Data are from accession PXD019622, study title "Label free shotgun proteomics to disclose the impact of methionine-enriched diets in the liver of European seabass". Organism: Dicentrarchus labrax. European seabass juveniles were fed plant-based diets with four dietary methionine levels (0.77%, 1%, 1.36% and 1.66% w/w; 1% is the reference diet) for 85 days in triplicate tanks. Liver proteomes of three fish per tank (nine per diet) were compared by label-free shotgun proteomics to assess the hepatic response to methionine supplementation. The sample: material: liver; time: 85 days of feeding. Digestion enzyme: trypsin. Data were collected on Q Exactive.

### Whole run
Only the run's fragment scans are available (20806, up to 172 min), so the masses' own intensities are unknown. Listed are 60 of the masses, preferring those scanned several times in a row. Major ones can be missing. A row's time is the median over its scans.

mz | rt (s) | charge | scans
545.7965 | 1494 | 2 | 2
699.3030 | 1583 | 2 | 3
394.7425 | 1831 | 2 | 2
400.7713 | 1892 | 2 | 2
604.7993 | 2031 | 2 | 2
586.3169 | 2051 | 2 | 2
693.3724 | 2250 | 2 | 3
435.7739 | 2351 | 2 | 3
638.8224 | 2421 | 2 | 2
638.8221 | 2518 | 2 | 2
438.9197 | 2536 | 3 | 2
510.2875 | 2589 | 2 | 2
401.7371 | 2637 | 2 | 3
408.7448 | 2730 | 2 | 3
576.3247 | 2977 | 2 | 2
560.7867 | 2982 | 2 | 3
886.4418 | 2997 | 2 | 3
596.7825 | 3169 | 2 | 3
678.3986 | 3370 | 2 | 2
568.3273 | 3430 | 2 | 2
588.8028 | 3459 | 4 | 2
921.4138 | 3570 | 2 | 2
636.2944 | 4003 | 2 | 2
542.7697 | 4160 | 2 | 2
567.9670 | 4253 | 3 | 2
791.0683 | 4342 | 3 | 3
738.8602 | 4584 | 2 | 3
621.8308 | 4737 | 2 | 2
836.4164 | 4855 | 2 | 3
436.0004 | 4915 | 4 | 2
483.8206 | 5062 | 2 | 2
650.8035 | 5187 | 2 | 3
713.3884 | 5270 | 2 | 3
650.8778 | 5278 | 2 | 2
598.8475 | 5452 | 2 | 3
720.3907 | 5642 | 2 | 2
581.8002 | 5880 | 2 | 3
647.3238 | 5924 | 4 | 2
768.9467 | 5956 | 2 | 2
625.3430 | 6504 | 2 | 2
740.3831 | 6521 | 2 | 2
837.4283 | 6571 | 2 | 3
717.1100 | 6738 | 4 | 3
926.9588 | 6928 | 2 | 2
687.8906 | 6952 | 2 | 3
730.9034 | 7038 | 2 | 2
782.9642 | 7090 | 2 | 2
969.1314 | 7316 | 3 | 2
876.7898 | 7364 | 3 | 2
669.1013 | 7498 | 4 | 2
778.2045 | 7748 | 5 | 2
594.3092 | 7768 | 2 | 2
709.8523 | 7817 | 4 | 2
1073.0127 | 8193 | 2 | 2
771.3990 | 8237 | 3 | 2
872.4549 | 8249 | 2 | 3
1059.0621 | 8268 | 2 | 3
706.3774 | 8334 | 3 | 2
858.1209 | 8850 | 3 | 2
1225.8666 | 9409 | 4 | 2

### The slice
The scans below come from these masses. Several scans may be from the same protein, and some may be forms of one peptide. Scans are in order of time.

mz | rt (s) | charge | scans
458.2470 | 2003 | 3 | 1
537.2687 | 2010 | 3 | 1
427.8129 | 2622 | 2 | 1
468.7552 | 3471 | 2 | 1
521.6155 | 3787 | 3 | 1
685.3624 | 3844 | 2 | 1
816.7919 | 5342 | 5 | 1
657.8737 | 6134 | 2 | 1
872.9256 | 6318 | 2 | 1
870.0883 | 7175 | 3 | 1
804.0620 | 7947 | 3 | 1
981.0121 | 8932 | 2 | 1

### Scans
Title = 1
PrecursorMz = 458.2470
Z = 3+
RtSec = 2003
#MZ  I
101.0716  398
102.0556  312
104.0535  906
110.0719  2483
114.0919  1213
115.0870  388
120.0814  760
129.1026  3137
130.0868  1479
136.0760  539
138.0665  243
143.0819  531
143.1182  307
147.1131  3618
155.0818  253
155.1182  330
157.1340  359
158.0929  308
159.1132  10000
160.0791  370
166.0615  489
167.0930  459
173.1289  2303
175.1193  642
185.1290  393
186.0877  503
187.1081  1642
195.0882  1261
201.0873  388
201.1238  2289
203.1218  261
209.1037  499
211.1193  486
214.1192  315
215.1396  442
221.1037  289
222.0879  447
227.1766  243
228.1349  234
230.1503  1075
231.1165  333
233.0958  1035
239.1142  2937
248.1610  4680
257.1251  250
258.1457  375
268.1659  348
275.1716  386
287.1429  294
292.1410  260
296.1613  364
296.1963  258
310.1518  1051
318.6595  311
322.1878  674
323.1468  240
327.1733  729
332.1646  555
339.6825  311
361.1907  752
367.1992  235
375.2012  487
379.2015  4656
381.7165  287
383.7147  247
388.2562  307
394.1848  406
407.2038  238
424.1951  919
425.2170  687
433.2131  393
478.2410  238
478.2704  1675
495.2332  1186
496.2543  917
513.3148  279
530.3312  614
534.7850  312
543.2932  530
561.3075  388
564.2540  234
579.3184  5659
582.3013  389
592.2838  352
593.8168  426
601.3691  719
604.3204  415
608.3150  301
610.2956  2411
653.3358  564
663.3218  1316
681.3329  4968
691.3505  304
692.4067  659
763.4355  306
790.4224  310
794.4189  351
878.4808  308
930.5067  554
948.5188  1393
What each peak is: 159.11 a2, 579.32 y5, 681.33 b7, 248.16 y2, 379.20 y3, 147.11 y1, 129.10 y1-H2O, 239.11 int. TH, 110.07 imm. H, 610.30 b6, 173.13 int. VT-CO, 201.12 int. VT, 478.27 y4, 187.11 b2, 130.09 y1-NH3, 948.52 y9, 663.32 b7-H2O, 230.15 y2-H2O, 310.15 int. THA, 233.10 int. MT, 424.20 int. THAN, 496.25 b5, 104.05 imm. M, 361.19 y3-H2O, 425.22 b4, 692.41 y6, 653.34 a7, 332.16 b7-H2O++, 930.51 y9-H2O, 543.29 y10++, 186.09 int. AN, 209.10 int. HA, 211.12 int. TH-CO, 215.14 int. LT, 593.82 y11++, 394.18 int. HANA, 185.13 int. AL, 433.21 int. TVMT, 582.30 a6, 561.31 y5-H2O, 157.13 int. AL-CO, 592.28 b6-H2O, 794.42 b8, 231.12 int. VM, 534.79 y10-NH3++, 158.09 int. AN-CO, 763.44 y7, 221.10 int. TH-H2O, 203.12 int. VM-CO, 292.14 int. THA-H2O, 257.13 int. ANA, 323.15 int. HAN, 407.20 b4-H2O, 478.24 b5-H2O
Best hit: SVTHANALTVMTK
Est. probability: 0.99
Protein: Anion exchange protein (A0A8C4H0F3)

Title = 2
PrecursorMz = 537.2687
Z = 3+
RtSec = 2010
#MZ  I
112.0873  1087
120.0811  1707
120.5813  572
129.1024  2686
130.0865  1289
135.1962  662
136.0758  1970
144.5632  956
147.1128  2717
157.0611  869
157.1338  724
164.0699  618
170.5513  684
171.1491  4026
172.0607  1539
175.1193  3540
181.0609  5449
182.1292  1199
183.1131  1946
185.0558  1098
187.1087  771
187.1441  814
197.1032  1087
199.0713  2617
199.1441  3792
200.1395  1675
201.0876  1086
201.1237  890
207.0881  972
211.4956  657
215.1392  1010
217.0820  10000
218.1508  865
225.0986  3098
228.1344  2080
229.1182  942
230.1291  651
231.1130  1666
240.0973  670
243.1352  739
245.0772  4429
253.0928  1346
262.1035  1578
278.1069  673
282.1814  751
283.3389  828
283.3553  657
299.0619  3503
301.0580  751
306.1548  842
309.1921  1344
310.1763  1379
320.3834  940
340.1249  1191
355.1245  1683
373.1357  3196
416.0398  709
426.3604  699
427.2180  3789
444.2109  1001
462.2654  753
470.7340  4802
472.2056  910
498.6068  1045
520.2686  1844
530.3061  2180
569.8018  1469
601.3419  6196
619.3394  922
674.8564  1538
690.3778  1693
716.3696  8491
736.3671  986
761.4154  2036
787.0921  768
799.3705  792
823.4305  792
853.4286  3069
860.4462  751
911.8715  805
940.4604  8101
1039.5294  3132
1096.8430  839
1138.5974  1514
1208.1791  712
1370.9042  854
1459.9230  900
What each peak is: 217.08 a2, 716.37 y6, 940.46 y8, 601.34 y5, 470.73 y8++, 245.08 b2, 171.15 int. VV-CO, 199.14 int. VV, 427.22 y7++, 175.12 y1, 373.14 b3, 1039.53 y9, 225.10 int. SH, 853.43 y7, 530.31 y4, 228.13 int. QV, 520.27 y9++, 355.12 b3-H2O, 200.14 int. QV-CO, 674.86 y12-NH3++, 1138.60 y10, 569.80 y10++, 253.09 int. HD, 340.12 int. SHD, 112.09 imm. R-NH3, 197.10 int. SH-CO, 444.21 a4, 207.09 int. SH-H2O, 619.34 y11++, 472.21 b4, 187.11 int. VS
Best hit: DEQVVVSHDANLQR
Est. probability: 0.99
Protein: Glycerophosphodiester phosphodiesterase domain containing 1 (gdpd1, A0A8C4E752)

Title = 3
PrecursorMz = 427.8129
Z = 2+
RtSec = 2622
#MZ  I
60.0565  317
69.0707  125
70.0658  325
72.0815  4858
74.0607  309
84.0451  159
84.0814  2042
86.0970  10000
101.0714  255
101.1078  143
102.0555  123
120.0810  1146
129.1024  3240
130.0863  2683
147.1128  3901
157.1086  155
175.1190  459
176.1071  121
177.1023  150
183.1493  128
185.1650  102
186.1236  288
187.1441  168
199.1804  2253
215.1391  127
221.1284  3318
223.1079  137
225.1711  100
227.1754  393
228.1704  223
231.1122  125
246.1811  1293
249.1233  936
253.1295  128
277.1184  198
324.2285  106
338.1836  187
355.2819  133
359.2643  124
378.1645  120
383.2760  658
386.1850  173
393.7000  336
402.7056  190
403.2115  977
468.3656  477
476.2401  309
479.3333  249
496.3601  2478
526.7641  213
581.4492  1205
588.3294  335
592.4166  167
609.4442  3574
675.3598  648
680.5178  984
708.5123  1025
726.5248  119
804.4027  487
What each peak is: 86.10 imm. L/I, 72.08 imm. V, 147.11 y1, 609.44 b5, 129.10 y1-H2O, 130.09 y1-NH3, 496.36 b4, 199.18 a2, 84.08 imm. K-NH3, 246.18 y2, 581.45 a5, 708.51 b6, 680.52 a6, 383.28 b3, 468.37 a4, 227.18 b2, 479.33 b4-NH3, 228.17 y2-H2O, 592.42 b5-NH3, 101.11 imm. K, 355.28 a3, 359.26 y3
Best hit: IIRLLVK
Est. probability: 0.85
Could also be: LLRILVK - 0.05; LLRLLVK - 0.05
These differ only by I and L, which have the same mass.
Protein: Carbamoyl-phosphate synthase [ammonia], mitochondrial (cps1, A0A8C4GJF9)

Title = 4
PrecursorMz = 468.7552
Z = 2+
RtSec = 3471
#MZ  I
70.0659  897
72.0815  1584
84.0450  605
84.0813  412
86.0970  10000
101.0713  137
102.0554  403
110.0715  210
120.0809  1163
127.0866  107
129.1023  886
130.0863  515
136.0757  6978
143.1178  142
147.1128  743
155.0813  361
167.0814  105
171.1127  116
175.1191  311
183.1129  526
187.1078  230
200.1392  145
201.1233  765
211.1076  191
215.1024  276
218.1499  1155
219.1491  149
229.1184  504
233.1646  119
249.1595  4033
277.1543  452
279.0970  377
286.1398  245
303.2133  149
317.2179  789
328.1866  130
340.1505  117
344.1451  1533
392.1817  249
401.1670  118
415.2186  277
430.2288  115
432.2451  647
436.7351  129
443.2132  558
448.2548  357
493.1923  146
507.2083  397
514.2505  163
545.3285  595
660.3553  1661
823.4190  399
What each peak is: -
Best hit: unassigned

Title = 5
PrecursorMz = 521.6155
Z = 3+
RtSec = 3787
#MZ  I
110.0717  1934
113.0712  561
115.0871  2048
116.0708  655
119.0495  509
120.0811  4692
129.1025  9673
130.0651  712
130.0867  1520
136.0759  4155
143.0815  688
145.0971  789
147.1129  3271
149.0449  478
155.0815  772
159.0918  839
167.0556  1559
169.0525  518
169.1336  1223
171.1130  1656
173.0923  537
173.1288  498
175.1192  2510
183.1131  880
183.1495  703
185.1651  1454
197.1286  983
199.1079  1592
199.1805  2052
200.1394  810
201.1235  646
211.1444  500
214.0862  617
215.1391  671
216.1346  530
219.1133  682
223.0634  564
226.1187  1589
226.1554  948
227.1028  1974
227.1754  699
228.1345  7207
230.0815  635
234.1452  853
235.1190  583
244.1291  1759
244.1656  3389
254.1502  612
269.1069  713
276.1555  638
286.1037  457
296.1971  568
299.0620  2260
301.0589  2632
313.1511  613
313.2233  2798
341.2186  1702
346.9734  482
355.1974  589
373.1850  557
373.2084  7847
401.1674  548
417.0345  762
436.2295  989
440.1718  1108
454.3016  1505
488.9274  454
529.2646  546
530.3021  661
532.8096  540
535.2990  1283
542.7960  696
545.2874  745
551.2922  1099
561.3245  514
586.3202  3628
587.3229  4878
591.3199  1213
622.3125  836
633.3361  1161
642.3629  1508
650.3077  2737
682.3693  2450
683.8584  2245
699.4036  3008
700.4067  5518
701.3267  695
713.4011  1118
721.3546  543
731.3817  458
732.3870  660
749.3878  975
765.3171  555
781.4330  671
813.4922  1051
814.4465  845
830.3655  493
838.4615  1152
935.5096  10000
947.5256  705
What each peak is: 935.51 y8, 120.08 imm. F, 175.12 y1, 682.37 y5, 683.86 y12++, 535.30 y4, 169.13 a2, 633.34 y11++, 838.46 y7, 436.23 y3, 197.13 b2, 781.43 y6, 732.39 y13++
Best hit: VPTSDKPGVFVNFR
Est. probability: 0.99
Protein: Eukaryotic translation initiation factor 4 gamma, 1a (A0A8P4KB37)
Probably co-isolated: GGLIIGGVPEK, 2+, precursor 520.31. Ions: 147.11 y1, 228.13 b3, 276.16 y2, 341.22 b4, 373.21 y3, 454.30 b5, 586.32 y6, 699.40 y7

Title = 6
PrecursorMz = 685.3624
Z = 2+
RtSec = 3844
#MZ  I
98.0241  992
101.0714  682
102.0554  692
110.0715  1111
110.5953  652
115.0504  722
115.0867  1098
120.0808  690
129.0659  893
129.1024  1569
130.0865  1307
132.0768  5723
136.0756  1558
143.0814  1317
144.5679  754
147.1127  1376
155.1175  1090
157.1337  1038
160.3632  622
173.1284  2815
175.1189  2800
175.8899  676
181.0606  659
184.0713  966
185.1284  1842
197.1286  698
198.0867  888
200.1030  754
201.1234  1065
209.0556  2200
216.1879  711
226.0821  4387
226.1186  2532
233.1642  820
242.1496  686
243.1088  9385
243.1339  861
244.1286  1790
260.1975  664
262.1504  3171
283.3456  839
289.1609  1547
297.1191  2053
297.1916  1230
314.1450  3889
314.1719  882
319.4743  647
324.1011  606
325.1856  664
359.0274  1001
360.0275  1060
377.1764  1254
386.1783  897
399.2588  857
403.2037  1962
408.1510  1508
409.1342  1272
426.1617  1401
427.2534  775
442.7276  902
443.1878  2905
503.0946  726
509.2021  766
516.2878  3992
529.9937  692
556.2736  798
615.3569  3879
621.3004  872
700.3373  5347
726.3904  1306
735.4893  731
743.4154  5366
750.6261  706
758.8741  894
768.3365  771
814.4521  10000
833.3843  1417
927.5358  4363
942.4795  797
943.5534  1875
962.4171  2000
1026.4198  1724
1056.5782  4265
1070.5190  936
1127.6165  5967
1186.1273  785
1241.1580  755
What each peak is: 814.45 y7, 243.11 b2, 1127.62 y10, 743.42 y6, 226.08 b2-NH3, 927.54 y8, 1056.58 y9, 516.29 y4, 314.15 b3, 615.36 y5, 443.19 b4, 175.12 y1, 297.12 b3-NH3, 403.20 y3, 185.13 int. LA, 289.16 y2, 426.16 b4-NH3, 726.39 y6-NH3, 157.13 int. LA-CO, 386.18 y3-NH3, 314.17 int. AEL, 243.13 int. EL, 556.27 b5, 200.10 int. QA, 102.06 imm. E, 101.07 imm. Q
Best hit: NQAELAQVLNNR
Est. probability: 0.99
Protein: Myeloid-specific peroxidase (mpx, A0A8C4GX97)

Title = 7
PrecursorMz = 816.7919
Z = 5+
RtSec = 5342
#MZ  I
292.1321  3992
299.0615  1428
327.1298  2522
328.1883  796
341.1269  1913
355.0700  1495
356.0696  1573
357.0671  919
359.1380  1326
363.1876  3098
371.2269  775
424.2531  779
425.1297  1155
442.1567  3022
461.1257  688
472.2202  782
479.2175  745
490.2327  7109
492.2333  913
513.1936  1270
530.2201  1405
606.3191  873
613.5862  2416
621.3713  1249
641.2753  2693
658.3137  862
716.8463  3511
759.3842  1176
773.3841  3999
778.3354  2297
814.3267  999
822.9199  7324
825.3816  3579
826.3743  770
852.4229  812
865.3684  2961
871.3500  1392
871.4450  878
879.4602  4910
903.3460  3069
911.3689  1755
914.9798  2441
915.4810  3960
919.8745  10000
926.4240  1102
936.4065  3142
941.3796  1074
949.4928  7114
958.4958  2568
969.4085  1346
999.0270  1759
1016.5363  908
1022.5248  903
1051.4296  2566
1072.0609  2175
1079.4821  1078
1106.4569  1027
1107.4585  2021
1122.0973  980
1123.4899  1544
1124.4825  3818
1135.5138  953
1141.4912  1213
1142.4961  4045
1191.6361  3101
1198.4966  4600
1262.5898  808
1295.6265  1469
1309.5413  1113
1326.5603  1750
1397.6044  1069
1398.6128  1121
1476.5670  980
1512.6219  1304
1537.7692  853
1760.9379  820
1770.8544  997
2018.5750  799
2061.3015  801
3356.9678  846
What each peak is: 919.87 y16++, 822.92 b15++, 949.49 b18-H2O++, 879.46 b16++, 1198.50 y10, 773.38 b14++, 915.48 b17++ isotope, 716.85 b13++, 936.41 y8, 363.19 y3, 442.16 int. PNDD, 865.37 y7, 641.28 y5, 958.50 b18++, 1051.43 y9, 327.13 int. PND, 914.98 b17++, 613.59 y16+++, 778.34 y6, 1072.06 b20++, 999.03 b19-H2O++, 911.37 y16-NH3++, 1326.56 y11, 1295.63 b12, 871.35 y15++, 969.41 y17++, 1512.62 y13, 513.19 int. PNDDA, 621.37 b6, 1398.61 y12 isotope, 1309.54 y11-NH3, 1397.60 y12, 814.33 y14++, 424.25 int. VQVP, 371.23 int. VLGT
Best hit: LVLGTHTSDEQNHLVIASVQVPNDDAQFDASHYDSEK
Est. probability: 0.98
Protein: a variant or close relative of Histone-binding protein RBBP4-like N-terminal domain-containing protein (rbbp4, A0A8C4FGE8)

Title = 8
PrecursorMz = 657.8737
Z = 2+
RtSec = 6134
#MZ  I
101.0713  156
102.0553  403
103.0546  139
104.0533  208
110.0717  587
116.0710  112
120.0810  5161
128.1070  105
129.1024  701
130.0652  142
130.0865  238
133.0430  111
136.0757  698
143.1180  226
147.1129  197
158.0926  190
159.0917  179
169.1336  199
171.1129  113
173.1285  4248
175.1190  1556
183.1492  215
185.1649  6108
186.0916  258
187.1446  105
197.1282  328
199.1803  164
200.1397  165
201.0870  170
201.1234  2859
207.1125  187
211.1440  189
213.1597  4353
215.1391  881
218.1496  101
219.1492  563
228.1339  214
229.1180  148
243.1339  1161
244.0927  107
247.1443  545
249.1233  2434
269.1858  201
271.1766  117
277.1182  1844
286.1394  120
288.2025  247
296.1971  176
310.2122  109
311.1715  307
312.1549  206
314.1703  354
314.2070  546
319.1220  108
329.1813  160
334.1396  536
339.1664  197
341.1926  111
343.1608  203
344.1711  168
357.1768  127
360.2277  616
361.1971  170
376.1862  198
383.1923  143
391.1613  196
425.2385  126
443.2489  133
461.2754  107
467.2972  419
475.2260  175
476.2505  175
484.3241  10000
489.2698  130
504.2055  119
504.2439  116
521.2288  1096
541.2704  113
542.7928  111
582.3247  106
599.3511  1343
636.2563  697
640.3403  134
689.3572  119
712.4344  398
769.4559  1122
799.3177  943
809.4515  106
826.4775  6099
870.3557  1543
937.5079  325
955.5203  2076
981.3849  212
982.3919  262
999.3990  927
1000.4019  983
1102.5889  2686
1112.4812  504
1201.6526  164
What each peak is: 484.32 y4, 185.16 a2, 826.48 y8, 120.08 imm. F, 213.16 b2, 1102.59 y10, 249.12 int. FE-CO, 955.52 y9, 277.12 int. FE, 175.12 y1, 599.35 y5, 769.46 y7, 360.23 b3, 219.15 int. VF-CO, 247.14 int. VF, 334.14 int. FEG, 467.30 y4-NH3, 102.06 imm. E, 712.43 y6, 197.13 int. PV, 937.51 y9-H2O, 288.20 y2, 143.12 int. GI-CO, 228.13 int. GGI, 312.15 int. DPV, 343.16 int. GGID, 169.13 int. PV-CO, 376.19 int. VFE, 391.16 int. FEGG, 158.09 y1-NH3, 1201.65 y11, 229.12 int. ID, 383.19 int. GIDP, 489.27 b4, 357.18 int. EGGI, 425.24 int. IDPV, 286.14 int. GID, 271.18 y2-NH3, 171.11 int. GI, 542.79 y10-H2O++, 310.21 int. PVL, 461.28 a4, 244.09 int. EGG, 582.32 y5-NH3, 809.45 y8-NH3
Best hit: IVFEGGIDPVLR
Est. probability: 0.98
Protein: Myeloid-specific peroxidase (mpx, A0A8C4GX97)
Probably co-isolated: SLLEAYDC[Carbamidomethyl]WR, 2+, precursor 656.80. Ions: 201.12 b2, 314.21 b3, 361.20 y2, 443.25 b4, 521.23 y3, 636.26 y4, 799.32 y5, 870.36 y6, 999.40 y7, 1112.48 y8

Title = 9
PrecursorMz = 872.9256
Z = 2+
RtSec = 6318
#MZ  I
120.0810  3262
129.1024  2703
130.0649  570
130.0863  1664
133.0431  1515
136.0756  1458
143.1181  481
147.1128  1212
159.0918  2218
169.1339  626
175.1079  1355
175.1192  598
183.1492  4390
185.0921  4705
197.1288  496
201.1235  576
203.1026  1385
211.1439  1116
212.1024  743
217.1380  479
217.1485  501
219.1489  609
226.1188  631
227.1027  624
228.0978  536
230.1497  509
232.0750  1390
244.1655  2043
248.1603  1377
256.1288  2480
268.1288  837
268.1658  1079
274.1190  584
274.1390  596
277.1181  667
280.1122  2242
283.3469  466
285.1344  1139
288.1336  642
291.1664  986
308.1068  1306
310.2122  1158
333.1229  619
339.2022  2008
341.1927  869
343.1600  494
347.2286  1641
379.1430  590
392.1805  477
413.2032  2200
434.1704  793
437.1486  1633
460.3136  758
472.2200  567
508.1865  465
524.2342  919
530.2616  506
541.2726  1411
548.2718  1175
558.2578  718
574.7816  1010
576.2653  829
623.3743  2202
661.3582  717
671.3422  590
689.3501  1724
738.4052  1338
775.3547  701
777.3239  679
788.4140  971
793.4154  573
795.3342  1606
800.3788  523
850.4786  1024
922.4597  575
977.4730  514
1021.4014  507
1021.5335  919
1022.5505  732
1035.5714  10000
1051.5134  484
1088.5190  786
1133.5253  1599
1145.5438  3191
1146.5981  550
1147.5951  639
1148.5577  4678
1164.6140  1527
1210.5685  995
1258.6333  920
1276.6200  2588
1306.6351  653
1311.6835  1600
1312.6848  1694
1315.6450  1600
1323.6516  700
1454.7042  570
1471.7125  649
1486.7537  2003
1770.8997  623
What each peak is: 1035.57 y9, 185.09 b2-H2O, 120.08 imm. F, 129.10 y1-H2O, 256.13 b3-H2O, 623.37 y5, 413.20 int. PSLD, 689.35 int. PSLDYI, 1312.68 y11 isotope, 130.09 y1-NH3, 347.23 y3, 437.15 int. C[Carbamidomethyl]FE, 1311.68 y11, 1164.61 y10, 133.04 imm. C(cam), 136.08 imm. Y, 203.10 b2, 248.16 y2, 175.11 a2, 738.41 y6, 147.11 y1, 576.27 int. PSLDY, 434.17 b4, 460.31 y4, 1471.71 y12, 1147.60 y10-NH3, 333.12 int. TAC[Carbamidomethyl], 274.14 b3, 379.14 int. AC[Carbamidomethyl]F, 1146.60 y10-H2O, 230.15 y2-H2O, 392.18 int. LDY, 508.19 int. AC[Carbamidomethyl]FE
Best hit: TTAC[Carbamidomethyl]FEPSLDYIVTK
Est. probability: 0.99
Protein: Carbamoyl-phosphate synthase [ammonia], mitochondrial (cps1, A0A8C4GJF9)

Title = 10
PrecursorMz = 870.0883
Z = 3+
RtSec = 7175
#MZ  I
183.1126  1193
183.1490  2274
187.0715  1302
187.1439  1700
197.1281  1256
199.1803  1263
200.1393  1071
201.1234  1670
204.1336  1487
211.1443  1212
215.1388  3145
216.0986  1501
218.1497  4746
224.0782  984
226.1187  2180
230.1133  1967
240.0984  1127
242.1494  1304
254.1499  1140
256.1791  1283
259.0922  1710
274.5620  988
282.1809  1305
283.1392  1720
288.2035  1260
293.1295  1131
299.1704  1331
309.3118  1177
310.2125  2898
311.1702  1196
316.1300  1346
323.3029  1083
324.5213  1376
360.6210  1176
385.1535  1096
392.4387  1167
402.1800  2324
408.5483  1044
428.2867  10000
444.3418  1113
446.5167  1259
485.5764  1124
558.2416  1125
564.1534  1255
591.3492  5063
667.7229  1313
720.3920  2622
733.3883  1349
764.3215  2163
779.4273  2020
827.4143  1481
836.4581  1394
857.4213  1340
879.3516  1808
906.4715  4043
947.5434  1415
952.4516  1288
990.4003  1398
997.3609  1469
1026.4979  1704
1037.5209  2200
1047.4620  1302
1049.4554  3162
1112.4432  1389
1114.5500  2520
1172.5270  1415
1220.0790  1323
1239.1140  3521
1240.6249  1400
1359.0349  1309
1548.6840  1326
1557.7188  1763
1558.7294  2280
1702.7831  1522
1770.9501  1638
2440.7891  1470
What each peak is: 428.29 y4, 591.35 y5, 218.15 y2, 906.47 y7, 720.39 y6, 402.18 int. QC[Carbamidomethyl]L, 1558.73 y13 isotope, 1037.52 y8, 1557.72 y13, 201.12 y2-NH3, 1702.78 b15, 282.18 int. PIA, 254.15 b3-H2O, 200.14 y2-H2O
Best hit: VATQC[Carbamidomethyl]LQLHGGWGYMWEYPIAK
Est. probability: 0.85
Protein: Long-chain specific acyl-CoA dehydrogenase, mitochondrial (acadl, A0A8C4IX49)

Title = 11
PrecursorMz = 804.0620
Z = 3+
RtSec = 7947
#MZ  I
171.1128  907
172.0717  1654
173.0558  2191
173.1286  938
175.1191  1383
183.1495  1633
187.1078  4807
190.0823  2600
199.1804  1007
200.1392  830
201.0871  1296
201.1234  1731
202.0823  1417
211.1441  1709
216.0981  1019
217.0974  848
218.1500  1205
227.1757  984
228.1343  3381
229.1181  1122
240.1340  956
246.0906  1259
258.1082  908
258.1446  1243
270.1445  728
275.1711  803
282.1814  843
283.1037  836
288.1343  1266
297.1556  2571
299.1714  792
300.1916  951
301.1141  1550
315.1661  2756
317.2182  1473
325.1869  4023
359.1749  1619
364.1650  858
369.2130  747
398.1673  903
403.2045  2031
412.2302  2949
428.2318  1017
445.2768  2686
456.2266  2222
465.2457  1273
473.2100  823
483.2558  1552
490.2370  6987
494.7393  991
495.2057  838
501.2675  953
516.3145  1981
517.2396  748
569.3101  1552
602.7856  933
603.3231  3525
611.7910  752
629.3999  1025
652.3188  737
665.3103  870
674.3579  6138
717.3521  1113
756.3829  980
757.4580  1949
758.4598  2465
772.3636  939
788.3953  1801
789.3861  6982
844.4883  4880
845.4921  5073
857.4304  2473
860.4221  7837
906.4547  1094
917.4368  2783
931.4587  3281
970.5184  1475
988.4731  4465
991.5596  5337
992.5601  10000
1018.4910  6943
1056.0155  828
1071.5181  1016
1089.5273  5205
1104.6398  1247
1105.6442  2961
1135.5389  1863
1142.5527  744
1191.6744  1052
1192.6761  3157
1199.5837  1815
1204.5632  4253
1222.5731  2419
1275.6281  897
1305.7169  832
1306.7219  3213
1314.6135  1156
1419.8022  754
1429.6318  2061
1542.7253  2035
What each peak is: 860.42 y8, 490.24 y4, 789.39 y7, 1018.49 y10, 674.36 y6, 1089.53 y11, 988.47 b9, 1204.56 b11-H2O, 603.32 y5, 931.46 y9, 917.44 b8, 315.17 int. LSN, 297.16 int. LSN-H2O, 1222.57 b11, 403.20 y3, 1135.54 b10, 788.40 b7, 175.12 y1, 258.14 int. SVA, 717.35 b6, 1071.52 y11-H2O, 494.74 b9++, 240.13 int. SVA-H2O, 772.36 y7-NH3, 602.79 b11-H2O++, 258.11 int. AAD, 1275.63 y13, 473.21 y4-NH3, 611.79 b11++, 517.24 b4, 652.32 b12-H2O++
Best hit: KSWDSLAEAFSVASAADALSNNR
Est. probability: 0.99
Protein: Dolichyl-diphosphooligosaccharide--protein glycosyltransferase subunit 2 (rpn2, A0A8C4FDG4)

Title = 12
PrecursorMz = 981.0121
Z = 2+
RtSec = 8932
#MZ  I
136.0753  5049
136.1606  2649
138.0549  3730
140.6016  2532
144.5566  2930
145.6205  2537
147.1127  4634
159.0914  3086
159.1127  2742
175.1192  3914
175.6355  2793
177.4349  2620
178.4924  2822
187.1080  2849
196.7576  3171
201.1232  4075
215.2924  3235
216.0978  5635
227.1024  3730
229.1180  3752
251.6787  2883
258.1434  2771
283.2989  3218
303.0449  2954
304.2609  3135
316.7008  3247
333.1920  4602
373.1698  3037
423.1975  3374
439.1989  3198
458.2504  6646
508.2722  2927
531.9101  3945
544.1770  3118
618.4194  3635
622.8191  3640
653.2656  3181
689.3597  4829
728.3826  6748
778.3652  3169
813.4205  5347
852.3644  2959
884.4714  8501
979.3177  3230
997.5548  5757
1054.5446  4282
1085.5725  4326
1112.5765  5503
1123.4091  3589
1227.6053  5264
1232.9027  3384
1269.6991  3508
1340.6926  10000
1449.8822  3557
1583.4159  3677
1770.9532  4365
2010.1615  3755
What each peak is: 1340.69 y12, 884.47 y8, 728.38 y6, 458.25 y3, 997.55 y9, 1112.58 y10, 1227.61 y11, 175.12 y1, 159.09 imm. W, 187.11 b2, 159.11 a2
Best hit: SVFSSILDDLGVAQAPWR
Est. probability: 0.99
Protein: Carbamoyl-phosphate synthase [ammonia], mitochondrial (cps1, A0A8C4GJF9)

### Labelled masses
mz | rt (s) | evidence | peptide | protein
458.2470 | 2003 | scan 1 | SVTHANALTVMTK | Anion exchange protein (A0A8C4H0F3)
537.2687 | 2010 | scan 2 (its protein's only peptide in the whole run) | DEQVVVSHDANLQR | gdpd1 (rests on one peptide)
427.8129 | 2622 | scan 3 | IIRLLVK | cps1
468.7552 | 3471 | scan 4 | unknown | -
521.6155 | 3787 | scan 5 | VPTSDKPGVFVNFR | Eukaryotic translation initiation factor 4 gamma, 1a (A0A8P4KB37)
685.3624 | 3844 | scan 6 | NQAELAQVLNNR | mpx
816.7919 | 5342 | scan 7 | LVLGTHTSDEQNHLVIASVQVPNDDAQFDASHYDSEK | a variant or close relative of rbbp4
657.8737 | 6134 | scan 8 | IVFEGGIDPVLR | mpx
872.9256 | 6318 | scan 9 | TTAC[Carbamidomethyl]FEPSLDYIVTK | cps1
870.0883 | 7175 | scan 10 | VATQC[Carbamidomethyl]LQLHGGWGYMWEYPIAK | acadl
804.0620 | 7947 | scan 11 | KSWDSLAEAFSVASAADALSNNR | rpn2
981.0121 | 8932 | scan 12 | SVFSSILDDLGVAQAPWR | cps1

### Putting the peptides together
- Scans 3, 9 and 12: 3 peptides of Carbamoyl-phosphate synthase [ammonia], mitochondrial (cps1, A0A8C4GJF9). These scans cover residues 255-261, 783-797 and 1115-1132 of its 1526 residues.
- Scans 6 and 8: 2 peptides of Myeloid-specific peroxidase (mpx, A0A8C4GX97). These scans cover residues 523-534 and 599-610 of its 900 residues.